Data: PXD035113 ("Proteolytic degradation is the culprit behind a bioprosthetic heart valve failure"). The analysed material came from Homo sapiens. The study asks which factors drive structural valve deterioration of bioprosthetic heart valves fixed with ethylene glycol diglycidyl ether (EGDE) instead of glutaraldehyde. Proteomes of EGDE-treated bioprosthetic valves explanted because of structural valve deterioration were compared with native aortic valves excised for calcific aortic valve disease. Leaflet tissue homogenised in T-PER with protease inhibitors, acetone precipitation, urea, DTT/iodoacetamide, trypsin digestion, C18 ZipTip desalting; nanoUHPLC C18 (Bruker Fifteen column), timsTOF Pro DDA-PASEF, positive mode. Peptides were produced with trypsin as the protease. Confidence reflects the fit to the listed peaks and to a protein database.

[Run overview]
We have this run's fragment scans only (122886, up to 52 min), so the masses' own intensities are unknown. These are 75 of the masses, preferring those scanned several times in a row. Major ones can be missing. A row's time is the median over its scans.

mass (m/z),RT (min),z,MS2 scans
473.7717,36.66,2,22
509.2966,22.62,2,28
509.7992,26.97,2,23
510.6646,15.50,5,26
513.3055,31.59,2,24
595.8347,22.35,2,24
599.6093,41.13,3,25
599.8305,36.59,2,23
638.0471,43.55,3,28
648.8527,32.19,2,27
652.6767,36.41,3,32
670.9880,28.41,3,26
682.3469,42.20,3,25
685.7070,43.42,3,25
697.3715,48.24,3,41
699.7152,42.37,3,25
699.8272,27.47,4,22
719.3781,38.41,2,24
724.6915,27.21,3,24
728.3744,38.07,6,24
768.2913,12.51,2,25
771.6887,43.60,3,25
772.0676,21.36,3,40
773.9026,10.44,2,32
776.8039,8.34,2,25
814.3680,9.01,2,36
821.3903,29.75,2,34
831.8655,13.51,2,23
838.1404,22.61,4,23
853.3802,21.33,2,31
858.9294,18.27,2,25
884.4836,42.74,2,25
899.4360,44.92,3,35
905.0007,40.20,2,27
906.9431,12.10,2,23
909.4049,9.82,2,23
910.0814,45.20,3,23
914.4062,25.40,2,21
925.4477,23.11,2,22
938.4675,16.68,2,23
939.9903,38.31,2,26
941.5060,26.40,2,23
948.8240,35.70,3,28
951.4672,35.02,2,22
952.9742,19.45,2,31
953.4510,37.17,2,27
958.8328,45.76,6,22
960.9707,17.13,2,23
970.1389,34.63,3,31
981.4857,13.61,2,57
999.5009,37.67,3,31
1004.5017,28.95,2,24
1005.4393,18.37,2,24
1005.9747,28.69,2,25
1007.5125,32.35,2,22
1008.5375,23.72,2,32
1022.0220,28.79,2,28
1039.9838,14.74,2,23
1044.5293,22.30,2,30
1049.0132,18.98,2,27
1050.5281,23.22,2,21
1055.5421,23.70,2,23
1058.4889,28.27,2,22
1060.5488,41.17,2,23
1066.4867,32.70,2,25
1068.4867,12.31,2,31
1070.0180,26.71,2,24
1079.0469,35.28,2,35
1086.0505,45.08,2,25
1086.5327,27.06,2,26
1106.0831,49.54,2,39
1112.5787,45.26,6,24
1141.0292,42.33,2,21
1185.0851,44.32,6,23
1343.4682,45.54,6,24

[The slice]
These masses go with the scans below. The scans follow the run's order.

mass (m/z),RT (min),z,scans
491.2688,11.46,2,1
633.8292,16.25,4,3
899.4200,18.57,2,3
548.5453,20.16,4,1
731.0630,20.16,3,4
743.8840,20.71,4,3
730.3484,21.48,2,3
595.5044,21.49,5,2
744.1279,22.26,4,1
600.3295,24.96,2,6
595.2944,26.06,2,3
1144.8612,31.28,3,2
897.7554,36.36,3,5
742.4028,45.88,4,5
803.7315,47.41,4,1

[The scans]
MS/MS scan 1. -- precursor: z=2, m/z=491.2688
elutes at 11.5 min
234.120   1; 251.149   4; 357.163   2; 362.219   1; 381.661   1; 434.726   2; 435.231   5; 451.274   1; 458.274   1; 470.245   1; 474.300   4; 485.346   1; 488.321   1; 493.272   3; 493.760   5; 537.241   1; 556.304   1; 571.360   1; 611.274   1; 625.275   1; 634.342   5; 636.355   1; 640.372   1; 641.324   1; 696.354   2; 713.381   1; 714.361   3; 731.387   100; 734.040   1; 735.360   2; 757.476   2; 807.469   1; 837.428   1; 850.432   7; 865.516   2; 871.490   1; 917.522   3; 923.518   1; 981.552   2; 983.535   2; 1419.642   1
Best hit: LHPC(cam)VISR [99%]
Peaks accounted for: y4 = 474.300 | y5 = 634.342 | y6 = 731.387 | y7^2 = 434.726 | b2 = 251.149 | y6-H2O = 713.381 | y6-NH3 = 714.361 | y7-H2O = 850.432 | internal PC(cam)VI = 470.245

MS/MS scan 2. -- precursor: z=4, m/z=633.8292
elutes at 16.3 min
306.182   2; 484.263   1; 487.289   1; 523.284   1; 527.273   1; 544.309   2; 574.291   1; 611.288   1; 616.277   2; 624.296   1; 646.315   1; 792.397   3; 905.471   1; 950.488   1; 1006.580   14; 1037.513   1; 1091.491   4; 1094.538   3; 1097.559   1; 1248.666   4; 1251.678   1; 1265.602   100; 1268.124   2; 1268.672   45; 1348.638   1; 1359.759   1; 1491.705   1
Best hit: (cam)-TSETKHDTSLKPISVSYNPATAK [10%]; else TSETKH(cam)DTSLKPISVSYNPATAK [10%]; else TSETKHDTSLK(cam)PISVSYNPATAK [5%]; else TSETK(cam)HDTSLKPISVSYNPATAK [5%]
Peaks accounted for (top candidate): y5 = 487.289 | y9 = 950.488 | y10 = 1037.513

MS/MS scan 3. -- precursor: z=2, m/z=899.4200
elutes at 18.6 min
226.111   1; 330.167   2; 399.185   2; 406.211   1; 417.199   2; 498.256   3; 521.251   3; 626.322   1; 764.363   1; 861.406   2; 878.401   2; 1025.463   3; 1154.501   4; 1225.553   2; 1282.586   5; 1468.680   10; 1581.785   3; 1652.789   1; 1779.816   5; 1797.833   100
Best hit: SEISVGAEFNKDDC(cam)VK [99%]
Peaks accounted for: y3 = 406.211 | y6 = 764.363 | y7 = 878.401 | y8 = 1025.463 | y9 = 1154.501 | y10 = 1225.553 | y11 = 1282.586 | y13 = 1468.680 | y14 = 1581.785 | b3 = 330.167 | b4 = 417.199 | b4-H2O = 399.185 | b5-H2O = 498.256 | b7-H2O = 626.322 | p = 1797.833

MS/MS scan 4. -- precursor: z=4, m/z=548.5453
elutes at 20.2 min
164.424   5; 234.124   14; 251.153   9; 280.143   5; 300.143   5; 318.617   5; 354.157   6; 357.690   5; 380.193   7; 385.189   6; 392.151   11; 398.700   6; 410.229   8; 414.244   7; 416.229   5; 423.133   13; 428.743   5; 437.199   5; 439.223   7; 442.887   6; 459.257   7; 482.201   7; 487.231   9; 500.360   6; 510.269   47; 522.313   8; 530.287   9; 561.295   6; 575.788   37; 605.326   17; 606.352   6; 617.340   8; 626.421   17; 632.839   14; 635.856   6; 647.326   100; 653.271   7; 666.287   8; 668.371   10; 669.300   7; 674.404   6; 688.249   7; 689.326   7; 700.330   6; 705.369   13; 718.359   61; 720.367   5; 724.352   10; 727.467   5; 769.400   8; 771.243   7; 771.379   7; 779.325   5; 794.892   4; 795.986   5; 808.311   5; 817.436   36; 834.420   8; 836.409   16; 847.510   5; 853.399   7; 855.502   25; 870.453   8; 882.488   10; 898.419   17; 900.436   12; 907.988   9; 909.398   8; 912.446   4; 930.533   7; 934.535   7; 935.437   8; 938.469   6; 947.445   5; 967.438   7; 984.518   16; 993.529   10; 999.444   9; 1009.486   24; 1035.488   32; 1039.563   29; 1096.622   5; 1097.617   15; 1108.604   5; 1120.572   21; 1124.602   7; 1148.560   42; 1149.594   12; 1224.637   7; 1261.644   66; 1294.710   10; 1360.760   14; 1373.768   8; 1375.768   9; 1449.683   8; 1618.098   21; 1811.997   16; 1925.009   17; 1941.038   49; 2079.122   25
Best hit: LHEVGRTEPELLVAHAYTR [99%]
Peaks accounted for: y3 = 439.223 | y4 = 510.269 | y5 = 647.326 | y6 = 718.359 | y7 = 817.436 | y8 = 930.533 | y9^2 = 522.313 | y16 = 1811.997 | y17 = 1941.038 | y18^2 = 1039.563 | b2 = 251.153 | b3 = 380.193 | b10 = 1148.560 | b11 = 1261.644 | b15^3 = 561.295 | a10 = 1120.572 | internal AHA = 280.143

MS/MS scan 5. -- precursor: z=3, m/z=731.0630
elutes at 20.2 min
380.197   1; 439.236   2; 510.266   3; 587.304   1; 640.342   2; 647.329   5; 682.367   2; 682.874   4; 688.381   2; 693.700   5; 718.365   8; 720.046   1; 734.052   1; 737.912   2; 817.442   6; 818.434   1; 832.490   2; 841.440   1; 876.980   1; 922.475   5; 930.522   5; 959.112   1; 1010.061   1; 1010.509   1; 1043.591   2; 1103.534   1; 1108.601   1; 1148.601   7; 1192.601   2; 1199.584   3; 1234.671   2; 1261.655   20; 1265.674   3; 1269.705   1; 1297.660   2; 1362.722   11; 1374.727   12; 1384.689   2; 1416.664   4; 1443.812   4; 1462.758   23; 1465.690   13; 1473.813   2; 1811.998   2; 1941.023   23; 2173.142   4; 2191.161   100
Same neutral mass as scan 4, in a different charge state and at about the same time. Shared peaks include scan 4's b11, y4, y5, y6, y7, y8, y16 and y17.
Best hit: LHEVGRTEPELLVAHAYTR [90%]
Peaks accounted for: y3 = 439.236 | y4 = 510.266 | y5 = 647.329 | y6 = 718.365 | y7 = 817.442 | y8 = 930.522 | y9 = 1043.591 | y11 = 1269.705 | y16 = 1811.998 | y17 = 1941.023 | b3 = 380.197 | b8 = 922.475 | b11 = 1261.655 | b12 = 1374.727 | b13 = 1473.813 | b15^2 = 841.440 | b16^2 = 876.980 | p = 2191.161

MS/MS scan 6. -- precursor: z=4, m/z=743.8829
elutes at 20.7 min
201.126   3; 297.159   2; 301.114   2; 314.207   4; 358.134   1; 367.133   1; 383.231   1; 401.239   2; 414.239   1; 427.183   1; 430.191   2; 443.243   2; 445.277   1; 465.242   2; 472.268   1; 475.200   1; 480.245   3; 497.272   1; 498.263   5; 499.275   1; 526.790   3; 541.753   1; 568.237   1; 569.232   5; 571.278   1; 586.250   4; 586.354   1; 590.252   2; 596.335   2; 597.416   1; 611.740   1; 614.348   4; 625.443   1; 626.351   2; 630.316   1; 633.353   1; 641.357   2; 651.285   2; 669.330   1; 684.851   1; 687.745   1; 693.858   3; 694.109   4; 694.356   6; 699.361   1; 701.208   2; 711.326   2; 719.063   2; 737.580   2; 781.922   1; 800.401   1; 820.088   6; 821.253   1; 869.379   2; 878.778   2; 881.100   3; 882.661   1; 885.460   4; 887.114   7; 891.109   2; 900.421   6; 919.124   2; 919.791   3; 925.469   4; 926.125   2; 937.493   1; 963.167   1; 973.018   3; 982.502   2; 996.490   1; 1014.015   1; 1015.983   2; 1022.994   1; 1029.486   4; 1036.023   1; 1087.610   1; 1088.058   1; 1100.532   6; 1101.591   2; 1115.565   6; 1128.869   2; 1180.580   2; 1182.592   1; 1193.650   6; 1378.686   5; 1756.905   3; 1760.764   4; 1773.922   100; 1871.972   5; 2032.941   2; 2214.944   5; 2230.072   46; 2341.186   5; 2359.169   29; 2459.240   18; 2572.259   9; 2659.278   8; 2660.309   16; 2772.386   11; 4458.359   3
Best hit: SLLSNVEGDNAVPMQHNNRPTQPLKGR [90%]
Peaks accounted for: y15 = 1773.922 | y20^2 = 1115.565 | y21 = 2359.169 | y22^3 = 820.088 | y23 = 2572.259 | y24 = 2659.278 | y24^3 = 887.114 | y25 = 2772.386 | y25^4 = 693.858 | b2 = 201.126 | b3 = 314.207 | b4 = 401.239 | b6 = 614.348 | b8 = 800.401 | b10 = 1029.486 | b11 = 1100.532 | y15-NH3 = 1756.905 | y21-H2O = 2341.186 | b4-H2O = 383.231 | b5-H2O = 497.272 | b5-NH3 = 498.263 | b6-H2O = 596.335 | a6 = 586.354 | internal DNA = 301.114 | internal GDNA = 358.134 | internal SNVE = 430.191 | y25^4 M+1 = 694.109 | y25^4 M+2 = 694.356

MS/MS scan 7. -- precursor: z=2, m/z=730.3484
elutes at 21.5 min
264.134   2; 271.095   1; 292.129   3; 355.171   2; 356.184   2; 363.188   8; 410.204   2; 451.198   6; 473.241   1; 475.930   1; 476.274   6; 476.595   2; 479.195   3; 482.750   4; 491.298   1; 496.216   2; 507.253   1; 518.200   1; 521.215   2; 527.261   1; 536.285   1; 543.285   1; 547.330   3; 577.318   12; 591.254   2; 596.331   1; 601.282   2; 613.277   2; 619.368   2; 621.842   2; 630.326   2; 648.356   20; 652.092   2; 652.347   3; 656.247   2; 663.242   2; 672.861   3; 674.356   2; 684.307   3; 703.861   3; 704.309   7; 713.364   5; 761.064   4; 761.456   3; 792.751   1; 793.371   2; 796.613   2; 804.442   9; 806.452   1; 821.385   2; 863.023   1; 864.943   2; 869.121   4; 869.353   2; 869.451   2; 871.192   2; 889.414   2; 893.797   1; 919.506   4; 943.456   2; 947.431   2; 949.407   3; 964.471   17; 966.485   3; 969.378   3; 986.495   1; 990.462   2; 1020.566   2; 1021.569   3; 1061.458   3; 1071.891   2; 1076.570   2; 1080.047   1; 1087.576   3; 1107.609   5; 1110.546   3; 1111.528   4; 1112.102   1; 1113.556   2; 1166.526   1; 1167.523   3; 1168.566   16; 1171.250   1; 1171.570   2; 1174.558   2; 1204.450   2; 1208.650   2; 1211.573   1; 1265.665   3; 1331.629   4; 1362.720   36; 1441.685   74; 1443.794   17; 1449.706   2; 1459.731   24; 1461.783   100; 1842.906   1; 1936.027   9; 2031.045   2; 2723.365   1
Best hit: QYGFC(cam)K(fo)ATLSEK [90%]
Peaks accounted for: y3 = 363.188 | y4 = 476.274 | y5 = 577.318 | y6 = 648.356 | y7 = 804.442 | y8 = 964.471 | y8^2 = 482.750 | y9 = 1111.528 | y10 = 1168.566 | y11 = 1331.629 | b2 = 292.129 | b4 = 496.216 | b5 = 656.247 | b4-NH3 = 479.195 | b10-H2O = 1166.526 | b10-NH3 = 1167.523 | a2 = 264.134 | internal GFC(cam)K(fo) = 521.215

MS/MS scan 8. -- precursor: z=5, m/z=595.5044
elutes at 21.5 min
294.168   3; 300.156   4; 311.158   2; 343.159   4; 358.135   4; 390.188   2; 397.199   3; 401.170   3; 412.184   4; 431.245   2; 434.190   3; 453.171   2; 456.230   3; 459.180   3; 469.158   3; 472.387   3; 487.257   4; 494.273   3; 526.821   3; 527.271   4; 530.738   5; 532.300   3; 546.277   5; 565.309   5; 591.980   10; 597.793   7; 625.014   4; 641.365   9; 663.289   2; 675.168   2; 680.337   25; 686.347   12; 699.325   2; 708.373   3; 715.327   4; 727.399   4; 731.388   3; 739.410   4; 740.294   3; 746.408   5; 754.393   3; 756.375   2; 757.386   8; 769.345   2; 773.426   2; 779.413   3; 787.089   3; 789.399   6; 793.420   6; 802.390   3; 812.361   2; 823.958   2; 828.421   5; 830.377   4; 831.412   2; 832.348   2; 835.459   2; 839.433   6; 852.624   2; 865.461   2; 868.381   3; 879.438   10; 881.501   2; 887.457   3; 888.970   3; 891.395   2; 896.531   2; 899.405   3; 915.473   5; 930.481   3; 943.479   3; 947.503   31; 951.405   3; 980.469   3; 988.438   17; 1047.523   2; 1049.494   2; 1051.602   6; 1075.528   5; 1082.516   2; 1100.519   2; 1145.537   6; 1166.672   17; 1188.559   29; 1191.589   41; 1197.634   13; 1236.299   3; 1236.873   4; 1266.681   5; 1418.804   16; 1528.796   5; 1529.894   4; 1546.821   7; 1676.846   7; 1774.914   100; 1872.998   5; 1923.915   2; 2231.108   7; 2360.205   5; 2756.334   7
Best hit: SLLSNVEGDNAVPMQHN(deam)NRPTQPLKGR [70%]; else SLLSNVEGDNAVPMQHNN(deam)RPTQPLKGR [20%]
Peaks accounted for (top candidate): y8 = 896.531 | y9^2 = 526.821 | y10 = 1166.672 | y13 = 1546.821 | y14^2 = 839.433 | y15 = 1774.914 | y20 = 2231.108 | b11 = 1100.519 | y13-H2O = 1528.796 | y25-NH3 = 2756.334 | b11-H2O = 1082.516 | internal NVE = 343.159 | internal GDNA = 358.135 | internal VPMQ = 456.230

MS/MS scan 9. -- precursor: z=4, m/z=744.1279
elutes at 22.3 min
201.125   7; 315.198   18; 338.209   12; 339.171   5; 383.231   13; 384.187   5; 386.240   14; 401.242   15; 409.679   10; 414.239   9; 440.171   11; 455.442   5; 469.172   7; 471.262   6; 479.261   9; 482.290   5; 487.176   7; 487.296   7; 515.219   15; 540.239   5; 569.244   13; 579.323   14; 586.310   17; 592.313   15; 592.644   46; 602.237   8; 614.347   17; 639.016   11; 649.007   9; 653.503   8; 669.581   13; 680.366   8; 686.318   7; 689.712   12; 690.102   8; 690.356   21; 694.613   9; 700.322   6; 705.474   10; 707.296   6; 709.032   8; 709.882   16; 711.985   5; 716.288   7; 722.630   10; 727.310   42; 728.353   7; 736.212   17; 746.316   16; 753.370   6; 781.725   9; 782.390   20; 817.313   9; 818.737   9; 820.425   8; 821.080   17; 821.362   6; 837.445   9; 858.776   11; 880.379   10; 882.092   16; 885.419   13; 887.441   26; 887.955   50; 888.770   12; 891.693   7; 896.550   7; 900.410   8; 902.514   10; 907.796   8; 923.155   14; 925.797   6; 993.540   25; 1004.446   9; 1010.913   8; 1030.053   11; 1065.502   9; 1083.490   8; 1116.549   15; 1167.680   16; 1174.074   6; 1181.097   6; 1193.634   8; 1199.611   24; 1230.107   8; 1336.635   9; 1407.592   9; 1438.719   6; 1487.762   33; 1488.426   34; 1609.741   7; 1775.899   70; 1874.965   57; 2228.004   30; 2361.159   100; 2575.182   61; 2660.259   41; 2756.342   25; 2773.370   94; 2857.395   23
Best hit: SLLSNVEGDNAVPMQHNN(deam)RPTQPLKGR [35%]; else SLLSNVEGDNAVPMQHN(deam)NRPTQPLKGR [30%]
Peaks accounted for (top candidate): y10 = 1167.680 | y12^2 = 709.882 | y15^2 = 887.955 | y15^3 = 592.313 | y17^3 = 649.007 | y18^2 = 1030.053 | y22^2 = 1230.107 | y22^3 = 820.425 | y24 = 2660.259 | y24^3 = 887.441 | y25 = 2773.370 | b2 = 201.125 | b4 = 401.242 | b6 = 614.347 | b12 = 1199.611 | y25-NH3 = 2756.342 | b4-H2O = 383.231 | b8-H2O = 782.390 | b11-NH3 = 1083.490 | internal LSNV = 414.239

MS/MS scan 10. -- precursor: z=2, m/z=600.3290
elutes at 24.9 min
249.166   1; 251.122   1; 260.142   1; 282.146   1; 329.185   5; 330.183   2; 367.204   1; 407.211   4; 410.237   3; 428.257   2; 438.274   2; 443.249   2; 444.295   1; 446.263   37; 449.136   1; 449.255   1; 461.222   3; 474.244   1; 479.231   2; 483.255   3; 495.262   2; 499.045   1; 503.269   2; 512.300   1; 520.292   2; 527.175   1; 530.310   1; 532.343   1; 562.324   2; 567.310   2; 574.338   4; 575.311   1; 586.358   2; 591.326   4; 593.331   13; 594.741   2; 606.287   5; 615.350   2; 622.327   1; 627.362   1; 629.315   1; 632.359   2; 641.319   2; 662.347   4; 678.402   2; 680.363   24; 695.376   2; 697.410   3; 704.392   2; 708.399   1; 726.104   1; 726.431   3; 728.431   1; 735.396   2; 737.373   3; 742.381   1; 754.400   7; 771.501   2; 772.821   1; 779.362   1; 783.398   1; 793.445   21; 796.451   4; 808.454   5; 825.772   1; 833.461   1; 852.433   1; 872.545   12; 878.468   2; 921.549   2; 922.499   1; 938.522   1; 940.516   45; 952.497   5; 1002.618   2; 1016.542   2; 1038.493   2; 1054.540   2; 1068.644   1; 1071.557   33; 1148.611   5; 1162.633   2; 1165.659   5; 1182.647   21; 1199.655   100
Best hit: FKMLSFGVSAL [40%]
Peaks accounted for: y5 = 446.263 | y6 = 593.331 | y7 = 680.363 | y8 = 793.445 | b3 = 407.211 | b4 = 520.292 | b6 = 754.400 | y5-H2O = 428.257 | y6-H2O = 575.311 | y7-H2O = 662.347 | b4-NH3 = 503.269 | b6-NH3 = 737.373 | p-H2O^2 = 591.326 | p = 1199.655 | internal MLSF = 479.231

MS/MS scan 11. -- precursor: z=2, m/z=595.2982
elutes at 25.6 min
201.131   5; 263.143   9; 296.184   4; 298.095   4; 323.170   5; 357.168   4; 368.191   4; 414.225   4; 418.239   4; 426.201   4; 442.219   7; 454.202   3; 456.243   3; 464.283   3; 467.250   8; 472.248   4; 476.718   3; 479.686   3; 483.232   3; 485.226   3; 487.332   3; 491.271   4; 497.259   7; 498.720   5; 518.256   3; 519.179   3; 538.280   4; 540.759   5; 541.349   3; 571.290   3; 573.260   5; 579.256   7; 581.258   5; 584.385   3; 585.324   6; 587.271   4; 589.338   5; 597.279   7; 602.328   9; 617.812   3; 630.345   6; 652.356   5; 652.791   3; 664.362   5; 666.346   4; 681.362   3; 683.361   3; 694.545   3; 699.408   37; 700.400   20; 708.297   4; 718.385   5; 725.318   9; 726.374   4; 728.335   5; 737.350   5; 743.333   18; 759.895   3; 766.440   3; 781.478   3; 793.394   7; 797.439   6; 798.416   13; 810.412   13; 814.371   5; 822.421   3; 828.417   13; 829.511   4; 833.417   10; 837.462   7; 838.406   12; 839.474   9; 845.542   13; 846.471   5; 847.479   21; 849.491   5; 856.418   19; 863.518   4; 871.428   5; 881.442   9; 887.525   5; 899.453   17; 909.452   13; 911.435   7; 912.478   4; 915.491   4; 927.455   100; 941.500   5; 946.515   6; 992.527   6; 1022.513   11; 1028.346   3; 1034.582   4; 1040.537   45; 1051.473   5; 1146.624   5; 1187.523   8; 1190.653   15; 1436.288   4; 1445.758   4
Best hit: ENLDRDIALM [99%]
Peaks accounted for: y2 = 263.143 | y7 = 833.417 | b6 = 743.333 | b7 = 856.418 | b8 = 927.455 | b9 = 1040.537 | b6-H2O = 725.318 | b7-H2O = 838.406 | b8-H2O = 909.452 | a7 = 828.417

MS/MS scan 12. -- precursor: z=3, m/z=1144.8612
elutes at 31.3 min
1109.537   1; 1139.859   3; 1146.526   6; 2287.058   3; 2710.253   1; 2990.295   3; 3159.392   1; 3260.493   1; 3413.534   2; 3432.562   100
Best hit: SLLQPNKFGGTIC(cam)SGDIWDQASC(cam)SSSTTC(cam)VR [60%]
Peaks accounted for: b20^2 = 1109.537 | b25 = 2710.253 | b29 = 3159.392 | p = 3432.562

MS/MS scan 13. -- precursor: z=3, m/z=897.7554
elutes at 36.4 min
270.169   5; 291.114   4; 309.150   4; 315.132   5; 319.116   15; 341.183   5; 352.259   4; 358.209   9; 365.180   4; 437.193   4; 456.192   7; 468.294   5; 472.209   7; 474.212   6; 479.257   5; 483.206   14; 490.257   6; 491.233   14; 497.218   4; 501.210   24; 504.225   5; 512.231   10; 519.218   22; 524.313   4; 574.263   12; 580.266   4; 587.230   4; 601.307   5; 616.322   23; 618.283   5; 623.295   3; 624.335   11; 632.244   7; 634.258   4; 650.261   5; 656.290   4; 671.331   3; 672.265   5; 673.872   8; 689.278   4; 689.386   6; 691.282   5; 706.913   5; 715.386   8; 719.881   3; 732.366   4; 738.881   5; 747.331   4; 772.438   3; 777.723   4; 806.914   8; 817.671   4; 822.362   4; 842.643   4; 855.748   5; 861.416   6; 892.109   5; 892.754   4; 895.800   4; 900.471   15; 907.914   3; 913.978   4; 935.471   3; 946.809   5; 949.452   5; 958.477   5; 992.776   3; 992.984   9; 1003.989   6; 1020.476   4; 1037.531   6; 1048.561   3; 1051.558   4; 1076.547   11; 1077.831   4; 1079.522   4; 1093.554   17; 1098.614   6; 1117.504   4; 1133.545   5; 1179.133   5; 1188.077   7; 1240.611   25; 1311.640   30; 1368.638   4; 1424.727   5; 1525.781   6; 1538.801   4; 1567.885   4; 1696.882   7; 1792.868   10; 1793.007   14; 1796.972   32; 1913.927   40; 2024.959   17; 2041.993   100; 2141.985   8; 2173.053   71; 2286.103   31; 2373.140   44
Best hit: TGC(cam)SLMGASVDSTLAFNTYVHFQGK [99%]
Peaks accounted for: y4 = 479.257 | y5 = 616.322 | y6 = 715.386 | y8^2 = 490.257 | y9 = 1093.554 | y10 = 1240.611 | y11 = 1311.640 | y12 = 1424.727 | y13 = 1525.781 | y14^2 = 806.914 | y17 = 1913.927 | y18^2 = 992.984 | y19 = 2041.993 | y20 = 2173.053 | y21 = 2286.103 | y22 = 2373.140 | b5 = 519.218 | b6 = 650.261 | y7-NH3 = 861.416 | y19-NH3 = 2024.959 | b5-H2O = 501.210 | b6-H2O = 632.244 | b7-H2O = 689.278 | a3 = 291.114

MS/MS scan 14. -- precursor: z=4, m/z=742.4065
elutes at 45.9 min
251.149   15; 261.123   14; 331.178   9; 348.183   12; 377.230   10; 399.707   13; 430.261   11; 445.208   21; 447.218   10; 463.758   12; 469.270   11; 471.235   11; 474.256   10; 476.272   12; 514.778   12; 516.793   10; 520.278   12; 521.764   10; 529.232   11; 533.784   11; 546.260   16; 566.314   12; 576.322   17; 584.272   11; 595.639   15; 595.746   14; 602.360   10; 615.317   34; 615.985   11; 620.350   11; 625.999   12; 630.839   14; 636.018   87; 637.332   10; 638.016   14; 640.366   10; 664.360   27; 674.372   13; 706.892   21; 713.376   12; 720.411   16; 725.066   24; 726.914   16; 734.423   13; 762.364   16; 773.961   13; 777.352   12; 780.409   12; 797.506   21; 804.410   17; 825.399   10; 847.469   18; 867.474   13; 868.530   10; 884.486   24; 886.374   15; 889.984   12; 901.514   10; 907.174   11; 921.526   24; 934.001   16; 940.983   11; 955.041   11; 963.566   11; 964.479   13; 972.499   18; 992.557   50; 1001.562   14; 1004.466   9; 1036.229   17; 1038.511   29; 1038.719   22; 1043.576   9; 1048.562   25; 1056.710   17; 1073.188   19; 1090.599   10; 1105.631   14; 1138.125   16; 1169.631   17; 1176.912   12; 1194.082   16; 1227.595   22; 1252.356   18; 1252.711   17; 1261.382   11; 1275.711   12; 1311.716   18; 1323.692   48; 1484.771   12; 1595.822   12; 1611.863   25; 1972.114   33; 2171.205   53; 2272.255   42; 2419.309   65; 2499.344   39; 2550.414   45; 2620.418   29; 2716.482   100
Best hit: HLPAEFTPAVHASLDKFLASVSTVLTSK [60%]
Peaks accounted for: y9 = 921.526 | y10 = 992.557 | y11 = 1105.631 | y12 = 1252.711 | y21 = 2171.205 | y22 = 2272.255 | y23 = 2419.309 | y26 = 2716.482 | b2 = 251.149 | b6^2 = 348.183 | b9 = 964.479 | y4-H2O = 430.261 | internal PAEF = 445.208

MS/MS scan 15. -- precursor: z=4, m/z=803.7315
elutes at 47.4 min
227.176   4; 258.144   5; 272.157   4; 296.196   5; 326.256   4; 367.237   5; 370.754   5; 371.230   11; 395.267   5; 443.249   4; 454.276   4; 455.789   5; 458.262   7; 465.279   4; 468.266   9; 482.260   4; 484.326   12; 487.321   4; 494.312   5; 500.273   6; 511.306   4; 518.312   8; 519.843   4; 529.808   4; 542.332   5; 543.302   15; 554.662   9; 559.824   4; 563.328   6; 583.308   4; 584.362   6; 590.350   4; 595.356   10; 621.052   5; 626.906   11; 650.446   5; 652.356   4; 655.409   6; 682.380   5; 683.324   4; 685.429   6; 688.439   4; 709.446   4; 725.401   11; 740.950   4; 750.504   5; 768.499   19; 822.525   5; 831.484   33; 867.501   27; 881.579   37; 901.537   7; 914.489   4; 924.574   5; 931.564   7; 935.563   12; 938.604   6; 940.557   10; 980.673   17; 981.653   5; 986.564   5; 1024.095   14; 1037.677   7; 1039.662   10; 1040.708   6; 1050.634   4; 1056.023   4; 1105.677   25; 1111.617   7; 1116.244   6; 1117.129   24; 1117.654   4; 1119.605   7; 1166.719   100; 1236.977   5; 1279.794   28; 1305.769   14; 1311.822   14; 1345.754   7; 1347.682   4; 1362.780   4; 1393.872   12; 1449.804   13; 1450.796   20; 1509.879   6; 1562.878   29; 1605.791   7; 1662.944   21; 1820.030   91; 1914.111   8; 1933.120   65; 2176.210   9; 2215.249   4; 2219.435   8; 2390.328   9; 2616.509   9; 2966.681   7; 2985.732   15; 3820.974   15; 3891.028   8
Best hit: ILSVK(cam)GLLVGEILSAVLSQEGINILTHLPK [65%]; else (cam)-ILSVKGLLVGEILSAVLSQEGINILTHLPK [10%]
Peaks accounted for (top candidate): y4 = 494.312 | y5 = 595.356 | y8 = 935.563 | y10 = 1105.677 | y12 = 1362.780 | y13 = 1449.804 | y13^2 = 725.401 | y14 = 1562.878 | y15^2 = 831.484 | y15^3 = 554.662 | y17 = 1820.030 | y18 = 1933.120 | y28 = 2985.732 | b2 = 227.176 | b6 = 655.409 | b7 = 768.499 | b8 = 881.579 | b10 = 1037.677 | b11 = 1166.719 | b12 = 1279.794 | y12-NH3 = 1345.754 | y21-NH3 = 2215.249 | b3-H2O = 296.196 | b4-H2O = 395.267 | b13-NH3^2 = 688.439 | internal SAV = 258.144 | internal LSAV = 371.230 | internal EILS = 443.249 | internal ILTH = 465.279 | y13 M+1 = 1450.796

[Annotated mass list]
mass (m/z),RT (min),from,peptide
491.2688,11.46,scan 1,LHPC(cam)VISR
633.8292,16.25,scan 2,(cam)-TSETKHDTSLKPISVSYNPATAK (only a guess)
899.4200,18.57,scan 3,SEISVGAEFNKDDC(cam)VK
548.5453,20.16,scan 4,LHEVGRTEPELLVAHAYTR
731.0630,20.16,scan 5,LHEVGRTEPELLVAHAYTR
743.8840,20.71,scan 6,SLLSNVEGDNAVPMQHNNRPTQPLKGR
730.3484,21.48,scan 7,QYGFC(cam)K(fo)ATLSEK
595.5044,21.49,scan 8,SLLSNVEGDNAVPMQHN(deam)NRPTQPLKGR (site uncertain)
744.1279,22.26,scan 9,SLLSNVEGDNAVPMQHNN(deam)RPTQPLKGR (only a guess)
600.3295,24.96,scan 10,FKMLSFGVSAL (only a guess)
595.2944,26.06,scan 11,ENLDRDIALM
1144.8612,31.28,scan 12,SLLQPNKFGGTIC(cam)SGDIWDQASC(cam)SSSTTC(cam)VR (uncertain)
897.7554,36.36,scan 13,TGC(cam)SLMGASVDSTLAFNTYVHFQGK
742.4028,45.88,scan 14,HLPAEFTPAVHASLDKFLASVSTVLTSK (uncertain)
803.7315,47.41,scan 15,ILSVK(cam)GLLVGEILSAVLSQEGINILTHLPK (uncertain)